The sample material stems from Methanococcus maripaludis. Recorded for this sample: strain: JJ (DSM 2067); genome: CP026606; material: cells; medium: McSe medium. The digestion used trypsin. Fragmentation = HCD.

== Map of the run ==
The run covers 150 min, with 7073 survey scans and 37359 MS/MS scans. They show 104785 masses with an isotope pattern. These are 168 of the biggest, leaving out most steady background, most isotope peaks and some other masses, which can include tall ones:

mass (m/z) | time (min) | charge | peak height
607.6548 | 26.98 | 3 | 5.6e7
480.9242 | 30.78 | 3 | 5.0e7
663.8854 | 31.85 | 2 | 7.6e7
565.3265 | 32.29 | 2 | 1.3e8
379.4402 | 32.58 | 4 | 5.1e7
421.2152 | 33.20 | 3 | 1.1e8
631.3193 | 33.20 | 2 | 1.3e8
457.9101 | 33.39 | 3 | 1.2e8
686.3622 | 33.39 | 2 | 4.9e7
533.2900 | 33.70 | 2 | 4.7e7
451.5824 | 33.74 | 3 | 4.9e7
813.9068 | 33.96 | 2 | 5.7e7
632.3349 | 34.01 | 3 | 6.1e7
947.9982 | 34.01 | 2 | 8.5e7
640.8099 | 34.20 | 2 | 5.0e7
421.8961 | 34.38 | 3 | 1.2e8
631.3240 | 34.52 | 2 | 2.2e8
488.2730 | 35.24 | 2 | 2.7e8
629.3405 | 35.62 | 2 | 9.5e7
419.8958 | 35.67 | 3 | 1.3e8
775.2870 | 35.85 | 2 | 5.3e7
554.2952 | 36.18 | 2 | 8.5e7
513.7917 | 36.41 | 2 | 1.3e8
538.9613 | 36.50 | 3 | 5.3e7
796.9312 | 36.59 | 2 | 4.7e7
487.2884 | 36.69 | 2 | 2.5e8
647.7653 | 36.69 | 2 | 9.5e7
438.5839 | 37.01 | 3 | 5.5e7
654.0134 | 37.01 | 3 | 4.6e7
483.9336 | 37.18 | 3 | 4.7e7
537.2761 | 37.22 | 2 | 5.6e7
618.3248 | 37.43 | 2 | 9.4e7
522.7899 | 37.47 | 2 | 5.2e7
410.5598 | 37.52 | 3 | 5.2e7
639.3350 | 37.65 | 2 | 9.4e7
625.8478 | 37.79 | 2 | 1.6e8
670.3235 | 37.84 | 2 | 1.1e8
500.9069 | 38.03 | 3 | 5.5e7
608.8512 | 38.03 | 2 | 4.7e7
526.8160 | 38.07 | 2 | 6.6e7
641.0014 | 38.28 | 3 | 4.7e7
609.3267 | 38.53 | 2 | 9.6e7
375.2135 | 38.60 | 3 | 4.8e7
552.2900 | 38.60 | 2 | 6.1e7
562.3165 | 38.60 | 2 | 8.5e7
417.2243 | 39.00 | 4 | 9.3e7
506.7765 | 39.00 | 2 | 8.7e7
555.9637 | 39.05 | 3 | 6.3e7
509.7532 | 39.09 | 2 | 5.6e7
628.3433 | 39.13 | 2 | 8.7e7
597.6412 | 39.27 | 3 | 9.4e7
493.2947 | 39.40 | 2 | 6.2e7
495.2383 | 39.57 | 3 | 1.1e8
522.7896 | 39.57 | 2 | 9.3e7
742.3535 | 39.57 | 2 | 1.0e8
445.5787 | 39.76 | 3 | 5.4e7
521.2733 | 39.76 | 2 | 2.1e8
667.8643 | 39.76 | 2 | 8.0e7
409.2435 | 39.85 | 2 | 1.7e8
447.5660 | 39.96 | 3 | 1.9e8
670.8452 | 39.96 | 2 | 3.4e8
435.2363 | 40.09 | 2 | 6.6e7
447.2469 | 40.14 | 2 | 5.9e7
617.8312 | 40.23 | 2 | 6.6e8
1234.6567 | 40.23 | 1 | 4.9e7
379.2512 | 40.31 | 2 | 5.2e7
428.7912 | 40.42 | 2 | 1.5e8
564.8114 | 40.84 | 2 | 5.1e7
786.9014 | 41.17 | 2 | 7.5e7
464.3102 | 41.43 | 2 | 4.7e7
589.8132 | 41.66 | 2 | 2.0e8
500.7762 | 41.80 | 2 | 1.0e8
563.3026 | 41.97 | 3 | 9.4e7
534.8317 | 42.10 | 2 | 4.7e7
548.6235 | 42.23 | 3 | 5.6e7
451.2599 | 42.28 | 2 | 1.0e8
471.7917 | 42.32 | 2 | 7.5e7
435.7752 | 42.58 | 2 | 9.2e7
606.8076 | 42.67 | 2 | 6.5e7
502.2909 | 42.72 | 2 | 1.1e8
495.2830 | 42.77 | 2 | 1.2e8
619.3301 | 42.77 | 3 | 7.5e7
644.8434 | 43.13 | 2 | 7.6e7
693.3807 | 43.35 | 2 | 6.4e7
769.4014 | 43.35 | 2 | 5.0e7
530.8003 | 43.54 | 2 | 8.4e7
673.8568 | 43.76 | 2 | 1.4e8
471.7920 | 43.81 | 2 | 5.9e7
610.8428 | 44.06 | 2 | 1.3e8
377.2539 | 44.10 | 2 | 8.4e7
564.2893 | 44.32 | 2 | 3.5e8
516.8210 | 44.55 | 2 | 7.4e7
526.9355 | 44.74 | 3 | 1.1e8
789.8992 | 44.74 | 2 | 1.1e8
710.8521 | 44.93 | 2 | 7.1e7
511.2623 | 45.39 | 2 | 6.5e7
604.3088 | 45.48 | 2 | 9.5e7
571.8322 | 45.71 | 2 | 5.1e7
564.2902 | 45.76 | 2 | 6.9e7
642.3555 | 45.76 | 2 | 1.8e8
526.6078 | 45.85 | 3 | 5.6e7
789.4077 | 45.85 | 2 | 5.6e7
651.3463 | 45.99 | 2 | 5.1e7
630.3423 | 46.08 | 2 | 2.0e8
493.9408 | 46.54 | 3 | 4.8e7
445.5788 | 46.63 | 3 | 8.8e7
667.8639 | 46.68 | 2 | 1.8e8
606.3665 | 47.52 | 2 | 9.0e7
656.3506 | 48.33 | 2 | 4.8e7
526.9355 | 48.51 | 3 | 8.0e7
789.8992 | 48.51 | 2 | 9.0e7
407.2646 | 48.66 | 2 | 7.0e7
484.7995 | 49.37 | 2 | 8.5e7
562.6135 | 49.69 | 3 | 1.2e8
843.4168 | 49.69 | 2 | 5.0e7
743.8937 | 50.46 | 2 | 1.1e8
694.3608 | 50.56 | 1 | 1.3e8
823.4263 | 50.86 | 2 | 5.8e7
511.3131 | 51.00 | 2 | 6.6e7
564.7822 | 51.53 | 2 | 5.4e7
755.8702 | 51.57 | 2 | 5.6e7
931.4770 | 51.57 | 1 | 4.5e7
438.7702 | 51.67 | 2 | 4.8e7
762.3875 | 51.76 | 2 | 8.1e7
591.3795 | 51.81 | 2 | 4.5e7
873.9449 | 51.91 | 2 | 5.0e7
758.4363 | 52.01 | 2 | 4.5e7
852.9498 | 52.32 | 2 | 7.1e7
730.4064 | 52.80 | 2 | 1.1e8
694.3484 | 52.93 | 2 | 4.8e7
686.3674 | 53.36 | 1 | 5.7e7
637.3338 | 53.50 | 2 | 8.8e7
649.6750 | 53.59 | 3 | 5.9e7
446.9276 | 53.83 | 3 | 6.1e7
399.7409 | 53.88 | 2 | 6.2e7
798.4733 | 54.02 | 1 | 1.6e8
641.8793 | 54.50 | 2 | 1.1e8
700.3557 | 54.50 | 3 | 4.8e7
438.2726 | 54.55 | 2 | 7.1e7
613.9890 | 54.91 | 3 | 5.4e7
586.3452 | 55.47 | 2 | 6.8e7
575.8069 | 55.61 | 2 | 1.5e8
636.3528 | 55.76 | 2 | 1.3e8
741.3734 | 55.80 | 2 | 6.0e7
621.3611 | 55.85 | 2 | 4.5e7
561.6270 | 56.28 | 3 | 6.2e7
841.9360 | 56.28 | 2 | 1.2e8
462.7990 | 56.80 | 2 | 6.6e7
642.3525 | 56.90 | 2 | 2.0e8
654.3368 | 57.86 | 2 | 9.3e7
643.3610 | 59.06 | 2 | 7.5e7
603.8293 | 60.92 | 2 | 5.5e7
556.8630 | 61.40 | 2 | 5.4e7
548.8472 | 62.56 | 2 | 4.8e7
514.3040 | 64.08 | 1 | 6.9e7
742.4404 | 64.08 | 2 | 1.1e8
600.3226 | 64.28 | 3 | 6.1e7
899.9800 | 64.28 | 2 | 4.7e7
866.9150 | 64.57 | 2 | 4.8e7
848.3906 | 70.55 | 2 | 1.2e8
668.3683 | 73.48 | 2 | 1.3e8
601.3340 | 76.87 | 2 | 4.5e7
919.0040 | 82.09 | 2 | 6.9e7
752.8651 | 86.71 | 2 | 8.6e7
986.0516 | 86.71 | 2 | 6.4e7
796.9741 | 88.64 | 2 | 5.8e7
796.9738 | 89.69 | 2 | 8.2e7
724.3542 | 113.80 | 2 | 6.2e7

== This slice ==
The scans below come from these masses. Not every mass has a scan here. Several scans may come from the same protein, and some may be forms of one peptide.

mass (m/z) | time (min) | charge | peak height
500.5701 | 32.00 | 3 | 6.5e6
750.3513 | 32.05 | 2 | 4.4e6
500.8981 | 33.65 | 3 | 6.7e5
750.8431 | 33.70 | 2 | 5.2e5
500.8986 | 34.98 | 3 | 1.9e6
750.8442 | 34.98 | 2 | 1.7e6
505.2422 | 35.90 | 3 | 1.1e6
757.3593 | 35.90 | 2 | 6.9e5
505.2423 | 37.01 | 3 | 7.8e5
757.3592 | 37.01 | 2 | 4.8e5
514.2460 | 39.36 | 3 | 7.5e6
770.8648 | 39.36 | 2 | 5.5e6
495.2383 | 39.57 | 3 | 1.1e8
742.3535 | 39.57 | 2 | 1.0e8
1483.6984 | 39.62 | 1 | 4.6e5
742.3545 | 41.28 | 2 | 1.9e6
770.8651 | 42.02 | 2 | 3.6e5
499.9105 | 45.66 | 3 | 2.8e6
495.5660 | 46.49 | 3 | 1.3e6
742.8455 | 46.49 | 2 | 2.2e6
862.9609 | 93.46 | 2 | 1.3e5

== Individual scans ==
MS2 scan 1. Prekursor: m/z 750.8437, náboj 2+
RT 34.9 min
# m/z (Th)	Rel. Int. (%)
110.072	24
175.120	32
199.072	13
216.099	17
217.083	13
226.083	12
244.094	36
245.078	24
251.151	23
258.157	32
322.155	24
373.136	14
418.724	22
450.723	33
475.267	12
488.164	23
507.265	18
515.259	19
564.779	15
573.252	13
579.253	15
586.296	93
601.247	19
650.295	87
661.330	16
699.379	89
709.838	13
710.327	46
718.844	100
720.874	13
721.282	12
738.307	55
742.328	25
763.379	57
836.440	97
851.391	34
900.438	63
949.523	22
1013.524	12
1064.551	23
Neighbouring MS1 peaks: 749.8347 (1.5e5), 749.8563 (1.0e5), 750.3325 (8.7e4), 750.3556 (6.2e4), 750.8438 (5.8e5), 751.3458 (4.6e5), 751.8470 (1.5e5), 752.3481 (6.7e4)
What each peak is: Imm-H = 110.072, y1 = 175.120, a2 = 216.099, internal EN(+0.98)-CO = 217.083, b2-H2O = 226.083, b2 = 244.094, internal EN(+0.98) = 245.078, internal LH = 251.151, y2-CH4SO = 258.157, y2 = 322.155, b3 = 373.136, y7-CH4SO 2+ = 418.724, y7 2+ = 450.723, y8-CH4SO 2+ = 475.267, b4 = 488.164, y8 2+ = 507.265, y4-CH4SO = 515.259, y9 2+ = 564.779, a5 = 573.252, y4 = 579.253, y5-CH4SO = 586.296, b5 = 601.247, y5 = 650.295, y6-CH4SO = 699.379, precursor-CH4SO 2+ = 718.844, b6-NH3 = 721.282, b6 = 738.307, precursor-NH3 2+ = 742.328, y6 = 763.379, y7-CH4SO = 836.440, b7 = 851.391, y7 = 900.438, y8-CH4SO = 949.523, y8 = 1013.524, y9-CH4SO = 1064.551
Rank 1: NEEN(+0.98)LHIAQEM(+15.99)R
How sure: high
Could also be: none close

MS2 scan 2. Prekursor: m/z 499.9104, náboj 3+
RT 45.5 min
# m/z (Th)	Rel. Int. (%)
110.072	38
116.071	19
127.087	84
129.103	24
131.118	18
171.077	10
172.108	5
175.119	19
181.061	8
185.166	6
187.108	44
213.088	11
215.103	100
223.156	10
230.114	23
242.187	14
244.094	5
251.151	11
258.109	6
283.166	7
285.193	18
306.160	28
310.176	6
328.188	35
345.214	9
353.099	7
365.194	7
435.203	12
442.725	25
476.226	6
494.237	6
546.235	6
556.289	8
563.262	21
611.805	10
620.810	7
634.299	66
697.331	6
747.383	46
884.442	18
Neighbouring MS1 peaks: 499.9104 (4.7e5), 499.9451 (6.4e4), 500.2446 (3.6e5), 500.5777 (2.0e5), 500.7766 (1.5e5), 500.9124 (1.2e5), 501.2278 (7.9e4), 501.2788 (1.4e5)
What each peak is: Imm-H = 110.072, y1 = 175.119, internal LH-CO = 223.156, a2 = 230.114, internal EN = 244.094, internal LH = 251.151, b2 = 258.109, y2 = 306.160, y6-H2O 2+ = 365.194, y3 = 435.203, y7 2+ = 442.725, precursor-NH3 3+ = 494.237, y4-NH3 = 546.235, y9 2+ = 556.289, y4 = 563.262, y10-H2O 2+ = 611.805, y10 2+ = 620.810, y5 = 634.299, y6 = 747.383, y7 = 884.442
Rank 1: NE(+14.02)ENLHIAQEMR
How sure: medium
Could also be: NEE(+14.02)NLHIAQEMR - very low
The site of the modification is ambiguous.

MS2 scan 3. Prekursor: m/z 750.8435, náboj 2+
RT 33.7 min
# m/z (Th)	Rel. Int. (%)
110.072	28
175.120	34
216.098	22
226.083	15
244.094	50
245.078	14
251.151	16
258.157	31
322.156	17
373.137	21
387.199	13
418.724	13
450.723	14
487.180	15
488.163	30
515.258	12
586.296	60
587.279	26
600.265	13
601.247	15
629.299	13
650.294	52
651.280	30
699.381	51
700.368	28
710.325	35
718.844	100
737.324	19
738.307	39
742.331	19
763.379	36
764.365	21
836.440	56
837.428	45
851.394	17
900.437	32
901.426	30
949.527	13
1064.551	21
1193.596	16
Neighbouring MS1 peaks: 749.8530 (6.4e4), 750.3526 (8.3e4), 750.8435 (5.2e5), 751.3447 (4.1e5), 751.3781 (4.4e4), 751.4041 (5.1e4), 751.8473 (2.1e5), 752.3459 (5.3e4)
The same precursor as scan 1. Recurring here: that scan's b6, b7, y1, y2, y5, y6, y7 and y7 2+.
What each peak is: Imm-H = 110.072, y1 = 175.120, a2 = 216.098, b2-H2O = 226.083, b2 = 244.094, internal EN(+0.98) = 245.078, internal LH = 251.151, y2-CH4SO = 258.157, y2 = 322.156, b3 = 373.137, y3-CH4SO = 387.199, y7-CH4SO 2+ = 418.724, y7 2+ = 450.723, b4 = 488.163, y4-CH4SO = 515.258, y5-CH4SO = 586.296, b5 = 601.247, y10 2+ = 629.299, y5 = 650.294, y6-CH4SO = 699.381, precursor-CH4SO 2+ = 718.844, b6 = 738.307, precursor-NH3 2+ = 742.331, y6 = 763.379, y7-CH4SO = 836.440, b7 = 851.394, y7 = 900.437, y8-CH4SO = 949.527, y9-CH4SO = 1064.551, y10-CH4SO = 1193.596
Rank 1: NEEN(+0.98)LHIAQEM(+15.99)R
How sure: fairly high
Could also be: none close

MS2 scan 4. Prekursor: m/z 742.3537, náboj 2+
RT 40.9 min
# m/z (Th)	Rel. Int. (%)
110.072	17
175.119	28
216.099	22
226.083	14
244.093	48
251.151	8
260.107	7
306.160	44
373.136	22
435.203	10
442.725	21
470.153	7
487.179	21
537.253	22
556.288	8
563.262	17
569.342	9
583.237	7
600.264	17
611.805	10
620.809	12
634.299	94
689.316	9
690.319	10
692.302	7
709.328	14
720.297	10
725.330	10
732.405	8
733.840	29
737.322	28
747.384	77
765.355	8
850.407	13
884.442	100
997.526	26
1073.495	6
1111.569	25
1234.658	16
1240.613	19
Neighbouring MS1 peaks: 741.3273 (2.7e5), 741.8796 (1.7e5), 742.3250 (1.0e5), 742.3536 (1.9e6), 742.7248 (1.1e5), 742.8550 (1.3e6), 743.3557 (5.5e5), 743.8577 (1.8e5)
Against scan 3, the neutral mass is about 16.98 Da lighter. Shared peaks include scan 3's b2, b3 and y1. Shifted by that mass, divided by the ion's charge: that scan's y10 2+ to 620.809.
What each peak is: Imm-H = 110.072, y1 = 175.119, a2 = 216.099, b2-H2O = 226.083, b2 = 244.093, internal LH = 251.151, y2 = 306.160, b3 = 373.136, y3 = 435.203, y7 2+ = 442.725, b4-NH3 = 470.153, b4 = 487.179, y9 2+ = 556.288, y4 = 563.262, b5-NH3 = 583.237, b5 = 600.264, y10-H2O 2+ = 611.805, y10 2+ = 620.809, y5 = 634.299, a6 = 709.328, b6-NH3 = 720.297, precursor-NH3 2+ = 733.840, b6 = 737.322, y6 = 747.384, b7 = 850.407, y7 = 884.442, y8 = 997.526, y9 = 1111.569, y10 = 1240.613
Rank 1: NEENLHIAQEMR
How sure: high
Could also be: none close

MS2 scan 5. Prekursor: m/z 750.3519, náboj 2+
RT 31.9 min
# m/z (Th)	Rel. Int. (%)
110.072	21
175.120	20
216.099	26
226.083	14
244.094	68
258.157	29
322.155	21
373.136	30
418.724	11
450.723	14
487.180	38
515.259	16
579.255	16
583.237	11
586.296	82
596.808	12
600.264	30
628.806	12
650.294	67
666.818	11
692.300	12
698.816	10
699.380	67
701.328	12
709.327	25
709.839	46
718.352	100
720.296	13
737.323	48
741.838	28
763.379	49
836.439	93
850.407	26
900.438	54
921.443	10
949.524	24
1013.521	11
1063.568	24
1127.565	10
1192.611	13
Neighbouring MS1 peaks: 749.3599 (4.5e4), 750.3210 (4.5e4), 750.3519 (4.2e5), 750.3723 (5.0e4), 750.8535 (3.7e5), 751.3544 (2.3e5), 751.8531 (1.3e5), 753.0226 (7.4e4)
Relative to scan 3, the neutral mass is about 0.98 Da lighter. Recurring here: scan 3's b2, b3, y1, y2, y5, y6, y7 and y7 2+. Moved by the same mass, divided by the ion's charge: scan 3's b4 to 487.180, b5 to 600.264, b6 to 737.323, b7 to 850.407, y10 2+ to 628.806.
What each peak is: Imm-H = 110.072, y1 = 175.120, a2 = 216.099, b2-H2O = 226.083, b2 = 244.094, y2-CH4SO = 258.157, y2 = 322.155, b3 = 373.136, y7-CH4SO 2+ = 418.724, y7 2+ = 450.723, b4 = 487.180, y4-CH4SO = 515.259, y4 = 579.255, b5-NH3 = 583.237, y5-CH4SO = 586.296, y10-CH4SO 2+ = 596.808, b5 = 600.264, y10 2+ = 628.806, y5 = 650.294, y6-CH4SO = 699.380, a6 = 709.327, precursor-CH4SO 2+ = 718.352, b6-NH3 = 720.296, b6 = 737.323, precursor-NH3 2+ = 741.838, y6 = 763.379, y7-CH4SO = 836.439, b7 = 850.407, y7 = 900.438, b8 = 921.443, y8-CH4SO = 949.524, y8 = 1013.521, y9-CH4SO = 1063.568, y9 = 1127.565, y10-CH4SO = 1192.611
Rank 1: NEENLHIAQEM(+15.99)R
How sure: high
Could also be: none close

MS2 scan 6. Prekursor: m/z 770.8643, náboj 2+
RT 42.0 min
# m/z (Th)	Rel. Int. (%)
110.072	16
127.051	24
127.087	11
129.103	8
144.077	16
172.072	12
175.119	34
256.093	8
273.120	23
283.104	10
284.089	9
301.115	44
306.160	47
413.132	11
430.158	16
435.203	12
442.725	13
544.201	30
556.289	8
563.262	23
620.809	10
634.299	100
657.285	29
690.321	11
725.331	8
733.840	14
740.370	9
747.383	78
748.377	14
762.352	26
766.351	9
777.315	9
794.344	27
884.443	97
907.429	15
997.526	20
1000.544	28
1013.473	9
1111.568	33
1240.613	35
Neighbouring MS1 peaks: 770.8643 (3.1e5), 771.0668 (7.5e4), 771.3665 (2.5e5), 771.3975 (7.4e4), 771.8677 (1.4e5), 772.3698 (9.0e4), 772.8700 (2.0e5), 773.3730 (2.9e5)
Compared with scan 4, this peptide measures about 57.02 Da heavier. Recurring here: that scan's y6, y7, y7 2+, y8, y9, y9 2+, y10 and y10 2+. Shifted by that mass: that scan's b2 to 301.115, b3 to 430.158, b4 to 544.201, b5 to 657.285, b6 to 794.344.
What each peak is: Imm-H = 110.072, a1 = 144.077, b1 = 172.072, y1 = 175.119, a2 = 273.120, b2-H2O = 283.104, b2-NH3 = 284.089, b2 = 301.115, y2 = 306.160, b3-NH3 = 413.132, b3 = 430.158, y3 = 435.203, y7 2+ = 442.725, b4 = 544.201, y9 2+ = 556.289, y4 = 563.262, y10 2+ = 620.809, y5 = 634.299, b5 = 657.285, y6 = 747.383, precursor-NH3 2+ = 762.352, a6 = 766.351, b6-NH3 = 777.315, b6 = 794.344, y7 = 884.443, b7 = 907.429, y8 = 997.526, y9 = 1111.568, y10 = 1240.613
Rank 1: (+57.02)-NEENLHIAQEMR
How sure: medium
Could also be: NE(+57.02)ENLHIAQEMR - very low
The site of the modification is ambiguous.

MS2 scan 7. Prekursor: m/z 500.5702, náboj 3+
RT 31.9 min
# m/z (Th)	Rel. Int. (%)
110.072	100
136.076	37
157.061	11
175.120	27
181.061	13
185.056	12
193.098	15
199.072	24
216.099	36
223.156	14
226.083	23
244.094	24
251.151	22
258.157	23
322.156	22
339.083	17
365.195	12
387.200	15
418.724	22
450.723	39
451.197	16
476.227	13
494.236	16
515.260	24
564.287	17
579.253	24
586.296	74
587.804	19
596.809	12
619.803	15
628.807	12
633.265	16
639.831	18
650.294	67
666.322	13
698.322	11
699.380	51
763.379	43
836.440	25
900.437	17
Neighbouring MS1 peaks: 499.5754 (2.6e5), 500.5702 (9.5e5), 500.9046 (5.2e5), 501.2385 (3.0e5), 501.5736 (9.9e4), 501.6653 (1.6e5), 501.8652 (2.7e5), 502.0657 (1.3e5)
The same neutral mass as scan 5, in a different charge state and at about the same time. The peaks in common include scan 5's y1, y2, y4, y5, y6, y7, y7 2+ and y10 2+.
What each peak is: Imm-H = 110.072, y1 = 175.120, a2 = 216.099, internal LH-CO = 223.156, b2-H2O = 226.083, b2 = 244.094, internal LH = 251.151, y2-CH4SO = 258.157, y2 = 322.156, internal NLH = 365.195, y3-CH4SO = 387.200, y7-CH4SO 2+ = 418.724, y7 2+ = 450.723, y3 = 451.197, internal ENLH = 494.236, y4-CH4SO = 515.260, y9 2+ = 564.287, y4 = 579.253, y5-CH4SO = 586.296, y10-CH4SO 2+ = 596.809, y10-H2O 2+ = 619.803, y10 2+ = 628.807, y5-NH3 = 633.265, y5 = 650.294, y6-CH4SO = 699.380, y6 = 763.379, y7-CH4SO = 836.440, y7 = 900.437
Rank 1: NEENLHIAQEM(+15.99)R
How sure: high
Could also be: none close

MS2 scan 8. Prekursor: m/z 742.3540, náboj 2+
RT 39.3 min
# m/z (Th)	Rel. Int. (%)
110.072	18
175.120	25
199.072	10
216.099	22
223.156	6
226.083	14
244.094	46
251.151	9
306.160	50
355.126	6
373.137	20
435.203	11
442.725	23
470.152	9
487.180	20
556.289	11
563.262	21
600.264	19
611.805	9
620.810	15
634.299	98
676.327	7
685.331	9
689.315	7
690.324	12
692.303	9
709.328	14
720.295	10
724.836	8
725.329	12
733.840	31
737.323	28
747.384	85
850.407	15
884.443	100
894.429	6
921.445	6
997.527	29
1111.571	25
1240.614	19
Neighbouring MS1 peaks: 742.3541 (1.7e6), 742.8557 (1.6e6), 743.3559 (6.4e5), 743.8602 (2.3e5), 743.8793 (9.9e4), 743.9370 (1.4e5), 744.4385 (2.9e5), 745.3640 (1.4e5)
The same precursor as scan 4, but 2 min earlier. Recurring here: scan 4's y6, y7, y7 2+, y8, y9, y9 2+, y10 and y10 2+.
What each peak is: Imm-H = 110.072, y1 = 175.120, a2 = 216.099, internal LH-CO = 223.156, b2-H2O = 226.083, b2 = 244.094, internal LH = 251.151, y2 = 306.160, b3-H2O = 355.126, b3 = 373.137, y3 = 435.203, y7 2+ = 442.725, b4-NH3 = 470.152, b4 = 487.180, y9 2+ = 556.289, y4 = 563.262, b5 = 600.264, y10-H2O 2+ = 611.805, y10 2+ = 620.810, y5 = 634.299, y11-H2O 2+ = 676.327, y11 2+ = 685.331, a6 = 709.328, b6-NH3 = 720.295, precursor-NH3 2+ = 733.840, b6 = 737.323, y6 = 747.384, b7 = 850.407, y7 = 884.443, b8 = 921.445, y8 = 997.527, y9 = 1111.571, y10 = 1240.614
Rank 1: NEENLHIAQEMR
How sure: high
Could also be: none close

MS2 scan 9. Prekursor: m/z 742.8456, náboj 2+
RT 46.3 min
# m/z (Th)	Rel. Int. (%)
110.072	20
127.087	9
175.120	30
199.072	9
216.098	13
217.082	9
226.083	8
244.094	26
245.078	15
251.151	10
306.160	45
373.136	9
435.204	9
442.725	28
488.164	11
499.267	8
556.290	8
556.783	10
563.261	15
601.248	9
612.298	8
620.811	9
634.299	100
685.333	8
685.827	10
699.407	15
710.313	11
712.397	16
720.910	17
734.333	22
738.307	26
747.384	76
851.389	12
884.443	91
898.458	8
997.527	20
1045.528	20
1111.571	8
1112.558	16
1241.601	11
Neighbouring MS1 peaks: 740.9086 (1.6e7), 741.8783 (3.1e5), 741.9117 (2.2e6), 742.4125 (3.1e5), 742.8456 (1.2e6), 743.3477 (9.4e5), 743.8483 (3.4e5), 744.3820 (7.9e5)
Compared with scan 8, this peptide measures about 0.98 Da heavier. Recurring here: that scan's y2, y3, y4, y5, y6, y7, y7 2+ and y8. Moved by the same mass: scan 8's b4 to 488.164, b5 to 601.248, b6 to 738.307, b7 to 851.389, y9 to 1112.558.
What each peak is: Imm-H = 110.072, y1 = 175.120, a2 = 216.098, internal EN(+0.98)-CO = 217.082, b2-H2O = 226.083, b2 = 244.094, internal EN(+0.98) = 245.078, internal LH = 251.151, y2 = 306.160, b3 = 373.136, y3 = 435.204, y7 2+ = 442.725, b4 = 488.164, y8 2+ = 499.267, y9 2+ = 556.783, y4 = 563.261, b5 = 601.248, y10-H2O 2+ = 612.298, y5 = 634.299, y11 2+ = 685.827, a6 = 710.313, precursor-NH3 2+ = 734.333, b6 = 738.307, y6 = 747.384, b7 = 851.389, y7 = 884.443, y8 = 997.527, y9 = 1112.558, y10 = 1241.601
Rank 1: NEEN(+0.98)LHIAQEMR
How sure: fairly high
Could also be: N(+0.98)EENLHIAQEMR - very low
The site of the modification is ambiguous.

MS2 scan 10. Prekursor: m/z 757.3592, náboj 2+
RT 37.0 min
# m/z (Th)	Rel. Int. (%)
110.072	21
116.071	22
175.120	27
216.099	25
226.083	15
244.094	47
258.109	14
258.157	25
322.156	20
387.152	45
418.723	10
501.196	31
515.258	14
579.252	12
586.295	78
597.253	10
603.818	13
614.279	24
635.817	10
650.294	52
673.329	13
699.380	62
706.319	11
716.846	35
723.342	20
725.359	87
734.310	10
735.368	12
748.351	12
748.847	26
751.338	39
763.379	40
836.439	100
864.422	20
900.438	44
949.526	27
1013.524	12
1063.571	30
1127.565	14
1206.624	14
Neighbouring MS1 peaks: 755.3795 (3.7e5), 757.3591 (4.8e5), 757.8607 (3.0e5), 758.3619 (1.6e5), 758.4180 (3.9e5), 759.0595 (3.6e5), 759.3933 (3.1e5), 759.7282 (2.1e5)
Against scan 5, the neutral mass is about 14.01 Da heavier. Shared peaks include scan 5's y1, y2, y4, y5, y6, y7, y8 and y9. Shifted by that mass: that scan's b3 to 387.152, b4 to 501.196, b5 to 614.279, b6 to 751.338, b7 to 864.422.
What each peak is: Imm-H = 110.072, y1 = 175.120, a2 = 216.099, b2-H2O = 226.083, b2 = 244.094, internal E(+14.02)N = 258.109, y2-CH4SO = 258.157, y2 = 322.156, b3 = 387.152, b4 = 501.196, y4-CH4SO = 515.258, y4 = 579.252, y5-CH4SO = 586.295, b5-NH3 = 597.253, y10-CH4SO 2+ = 603.818, b5 = 614.279, y10 2+ = 635.817, y5 = 650.294, y6-CH4SO = 699.380, a6 = 723.342, precursor-CH4SO 2+ = 725.359, b6-NH3 = 734.310, precursor-H2O 2+ = 748.351, precursor-NH3 2+ = 748.847, b6 = 751.338, y6 = 763.379, y7-CH4SO = 836.439, b7 = 864.422, y7 = 900.438, y8-CH4SO = 949.526, y8 = 1013.524, y9-CH4SO = 1063.571, y9 = 1127.565, y10-CH4SO = 1206.624
Rank 1: NEE(+14.02)NLHIAQEM(+15.99)R
How sure: fairly high
Could also be: none close

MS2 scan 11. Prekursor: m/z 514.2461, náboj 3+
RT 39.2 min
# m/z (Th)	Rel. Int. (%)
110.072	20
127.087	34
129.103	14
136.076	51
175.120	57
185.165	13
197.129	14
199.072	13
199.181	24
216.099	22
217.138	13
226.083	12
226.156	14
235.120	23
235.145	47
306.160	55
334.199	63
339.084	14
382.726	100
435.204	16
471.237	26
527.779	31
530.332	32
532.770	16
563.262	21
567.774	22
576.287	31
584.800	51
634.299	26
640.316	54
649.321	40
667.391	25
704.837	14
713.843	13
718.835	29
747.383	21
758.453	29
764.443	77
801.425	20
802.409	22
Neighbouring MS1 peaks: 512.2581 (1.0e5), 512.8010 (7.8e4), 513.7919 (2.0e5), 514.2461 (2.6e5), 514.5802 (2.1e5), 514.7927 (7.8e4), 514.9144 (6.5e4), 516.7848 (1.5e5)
Compared with scan 8, this peptide measures about 57.02 Da heavier. The peaks in common include that scan's y1, y2, y3, y4, y5 and y6. Moved by the same mass, divided by the ion's charge: that scan's y7 2+ to 471.237, y9 2+ to 584.800, y10 2+ to 649.321, y11 2+ to 713.843.
What each peak is: Imm-H = 110.072, y1 = 175.120, a2 = 216.099, b2-H2O = 226.083, y2 = 306.160, y3 = 435.204, y7 2+ = 471.237, y8 2+ = 527.779, y4 = 563.262, y9-NH3 2+ = 576.287, y9 2+ = 584.800, y5 = 634.299, y10-H2O 2+ = 640.316, y10 2+ = 649.321, y11-H2O 2+ = 704.837, y11 2+ = 713.843, y6 = 747.383
Rank 1: NEENLH(+57.02)IAQEMR
How sure: fairly high
Could also be: none close

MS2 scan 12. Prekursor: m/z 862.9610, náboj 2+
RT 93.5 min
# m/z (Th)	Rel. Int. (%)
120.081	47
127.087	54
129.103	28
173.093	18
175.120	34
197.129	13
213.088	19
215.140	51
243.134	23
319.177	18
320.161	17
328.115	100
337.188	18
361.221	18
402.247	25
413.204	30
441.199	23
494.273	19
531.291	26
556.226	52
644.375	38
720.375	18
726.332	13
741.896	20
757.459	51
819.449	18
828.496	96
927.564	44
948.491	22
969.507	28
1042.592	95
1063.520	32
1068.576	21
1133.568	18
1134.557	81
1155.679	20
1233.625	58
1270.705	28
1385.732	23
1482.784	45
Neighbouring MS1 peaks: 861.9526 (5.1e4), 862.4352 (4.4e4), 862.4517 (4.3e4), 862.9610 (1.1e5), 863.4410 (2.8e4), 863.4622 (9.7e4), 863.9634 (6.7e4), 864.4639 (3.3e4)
What each peak is: y1 = 175.120, internal PD = 213.088, a2 = 215.140, b2 = 243.134, internal PDD = 328.115, y4 = 402.247, internal IPDD = 441.199, y5 = 531.291, internal PDDID = 556.226, y6 = 644.375, y14 2+ = 741.896, y7 = 757.459, y8 = 828.496, y9 = 927.564, y10 = 1042.592, y11 = 1155.679, y12 = 1270.705, y13 = 1385.732, y14 = 1482.784
Rank 1: EIPDDIDVALIEGGIR
How sure: high
Could also be: none close

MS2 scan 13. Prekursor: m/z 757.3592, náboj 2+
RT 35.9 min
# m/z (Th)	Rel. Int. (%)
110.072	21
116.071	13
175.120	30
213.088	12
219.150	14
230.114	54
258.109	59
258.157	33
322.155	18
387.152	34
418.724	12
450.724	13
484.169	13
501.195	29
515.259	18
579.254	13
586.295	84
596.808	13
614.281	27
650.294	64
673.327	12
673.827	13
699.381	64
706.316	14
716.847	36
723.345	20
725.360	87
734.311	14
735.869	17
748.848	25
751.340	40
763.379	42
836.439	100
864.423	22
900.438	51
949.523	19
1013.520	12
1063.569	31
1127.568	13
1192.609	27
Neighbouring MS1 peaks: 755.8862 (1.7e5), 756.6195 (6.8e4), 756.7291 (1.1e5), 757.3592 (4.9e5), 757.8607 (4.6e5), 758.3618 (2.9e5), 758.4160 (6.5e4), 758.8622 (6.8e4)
The same precursor as scan 10. A modification may sit on another residue here, which would move the fragments between the two sites. Recurring here: scan 10's y1, y2, y4, y5, y6, y7, y8 and y9.
What each peak is: Imm-H = 110.072, y1 = 175.120, a2 = 230.114, b2 = 258.109, y2-CH4SO = 258.157, y2 = 322.155, b3 = 387.152, y7-CH4SO 2+ = 418.724, y7 2+ = 450.724, b4-NH3 = 484.169, b4 = 501.195, y4-CH4SO = 515.259, y4 = 579.254, y5-CH4SO = 586.295, b5 = 614.281, y5 = 650.294, y6-CH4SO = 699.381, a6 = 723.345, precursor-CH4SO 2+ = 725.360, b6-NH3 = 734.311, precursor-NH3 2+ = 748.848, b6 = 751.340, y6 = 763.379, y7-CH4SO = 836.439, b7 = 864.423, y7 = 900.438, y8-CH4SO = 949.523, y8 = 1013.520, y9-CH4SO = 1063.569, y9 = 1127.568, y10-CH4SO = 1192.609
Rank 1: NE(+14.02)ENLHIAQEM(+15.99)R
How sure: fairly high
Could also be: none close

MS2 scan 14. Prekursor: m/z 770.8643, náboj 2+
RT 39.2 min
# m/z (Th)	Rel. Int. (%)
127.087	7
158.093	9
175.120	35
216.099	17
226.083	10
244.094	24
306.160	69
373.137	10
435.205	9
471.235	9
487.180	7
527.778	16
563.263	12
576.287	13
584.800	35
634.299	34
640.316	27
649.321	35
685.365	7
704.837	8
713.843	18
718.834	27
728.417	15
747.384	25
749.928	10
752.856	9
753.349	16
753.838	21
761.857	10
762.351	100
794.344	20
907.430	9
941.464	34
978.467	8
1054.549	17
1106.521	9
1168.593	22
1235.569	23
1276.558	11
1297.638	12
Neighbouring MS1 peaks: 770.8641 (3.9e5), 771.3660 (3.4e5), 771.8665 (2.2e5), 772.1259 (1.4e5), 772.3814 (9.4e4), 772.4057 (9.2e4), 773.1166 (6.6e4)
The same neutral mass as scan 11, in a different charge state and at about the same time. Shared peaks include that scan's y4, y5, y6, y7 2+, y8 2+, y9 2+, y10 2+ and y11 2+.
What each peak is: y1-NH3 = 158.093, y1 = 175.120, a2 = 216.099, b2-H2O = 226.083, b2 = 244.094, y2 = 306.160, b3 = 373.137, y3 = 435.205, y7 2+ = 471.235, b4 = 487.180, y8 2+ = 527.778, y4 = 563.263, y9-NH3 2+ = 576.287, y9 2+ = 584.800, y5 = 634.299, y10-H2O 2+ = 640.316, y10 2+ = 649.321, y11-H2O 2+ = 704.837, y11 2+ = 713.843, y6 = 747.384, precursor-H2O 2+ = 761.857, precursor-NH3 2+ = 762.351, b6 = 794.344, b7 = 907.430, y7 = 941.464, b8 = 978.467, y8 = 1054.549, b9 = 1106.521, y9 = 1168.593, b10 = 1235.569, y10 = 1297.638
Rank 1: NEENLH(+57.02)IAQEMR
How sure: fairly high
Could also be: none close

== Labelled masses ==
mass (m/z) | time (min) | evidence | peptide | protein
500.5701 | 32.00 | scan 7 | NEENLHIAQEM(+15.99)R | F420-non-reducing hydrogenase small subunit (A0A7J9S1I0)
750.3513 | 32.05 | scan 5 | NEENLHIAQEM(+15.99)R | F420-non-reducing hydrogenase small subunit (A0A7J9S1I0)
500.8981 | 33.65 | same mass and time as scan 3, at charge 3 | NEEN(+0.98)LHIAQEM(+15.99)R | F420-non-reducing hydrogenase small subunit (A0A7J9S1I0)
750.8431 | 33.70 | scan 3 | NEEN(+0.98)LHIAQEM(+15.99)R | F420-non-reducing hydrogenase small subunit (A0A7J9S1I0)
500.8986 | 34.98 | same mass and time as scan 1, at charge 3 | NEEN(+0.98)LHIAQEM(+15.99)R | F420-non-reducing hydrogenase small subunit (A0A7J9S1I0)
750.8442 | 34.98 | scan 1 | NEEN(+0.98)LHIAQEM(+15.99)R | F420-non-reducing hydrogenase small subunit (A0A7J9S1I0)
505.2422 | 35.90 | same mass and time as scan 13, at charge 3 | NE(+14.02)ENLHIAQEM(+15.99)R | F420-non-reducing hydrogenase small subunit (A0A7J9S1I0)
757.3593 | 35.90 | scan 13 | NE(+14.02)ENLHIAQEM(+15.99)R | F420-non-reducing hydrogenase small subunit (A0A7J9S1I0)
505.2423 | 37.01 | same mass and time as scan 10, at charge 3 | NEE(+14.02)NLHIAQEM(+15.99)R | F420-non-reducing hydrogenase small subunit (A0A7J9S1I0)
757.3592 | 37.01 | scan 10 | NEE(+14.02)NLHIAQEM(+15.99)R | F420-non-reducing hydrogenase small subunit (A0A7J9S1I0)
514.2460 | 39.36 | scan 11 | NEENLH(+57.02)IAQEMR | F420-non-reducing hydrogenase small subunit (A0A7J9S1I0)
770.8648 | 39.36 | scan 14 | NEENLH(+57.02)IAQEMR | F420-non-reducing hydrogenase small subunit (A0A7J9S1I0)
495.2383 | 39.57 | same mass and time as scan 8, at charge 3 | NEENLHIAQEMR | F420-non-reducing hydrogenase small subunit (A0A7J9S1I0)
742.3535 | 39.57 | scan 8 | NEENLHIAQEMR | F420-non-reducing hydrogenase small subunit (A0A7J9S1I0)
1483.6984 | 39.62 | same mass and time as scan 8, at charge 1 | NEENLHIAQEMR | F420-non-reducing hydrogenase small subunit (A0A7J9S1I0)
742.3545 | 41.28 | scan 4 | NEENLHIAQEMR | F420-non-reducing hydrogenase small subunit (A0A7J9S1I0)
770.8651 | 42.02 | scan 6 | (+57.02)-NEENLHIAQEMR (site uncertain) | F420-non-reducing hydrogenase small subunit (A0A7J9S1I0)
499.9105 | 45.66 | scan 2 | NE(+14.02)ENLHIAQEMR (site uncertain) | F420-non-reducing hydrogenase small subunit (A0A7J9S1I0)
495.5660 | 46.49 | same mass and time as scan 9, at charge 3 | NEEN(+0.98)LHIAQEMR (site uncertain) | F420-non-reducing hydrogenase small subunit (A0A7J9S1I0)
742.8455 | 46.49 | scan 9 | NEEN(+0.98)LHIAQEMR (site uncertain) | F420-non-reducing hydrogenase small subunit (A0A7J9S1I0)
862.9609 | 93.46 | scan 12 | EIPDDIDVALIEGGIR | F420-non-reducing hydrogenase small subunit (A0A7J9S1I0)

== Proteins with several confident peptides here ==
- Scans 1, 2, 3, 4, 5, 6, 7, 8, 9, 10, 11, 12, 13 and 14: 2 peptides of F420-non-reducing hydrogenase small subunit (H0S71_00625, A0A7J9S1I0). These scans cover residues 46-73 of its 300 residues.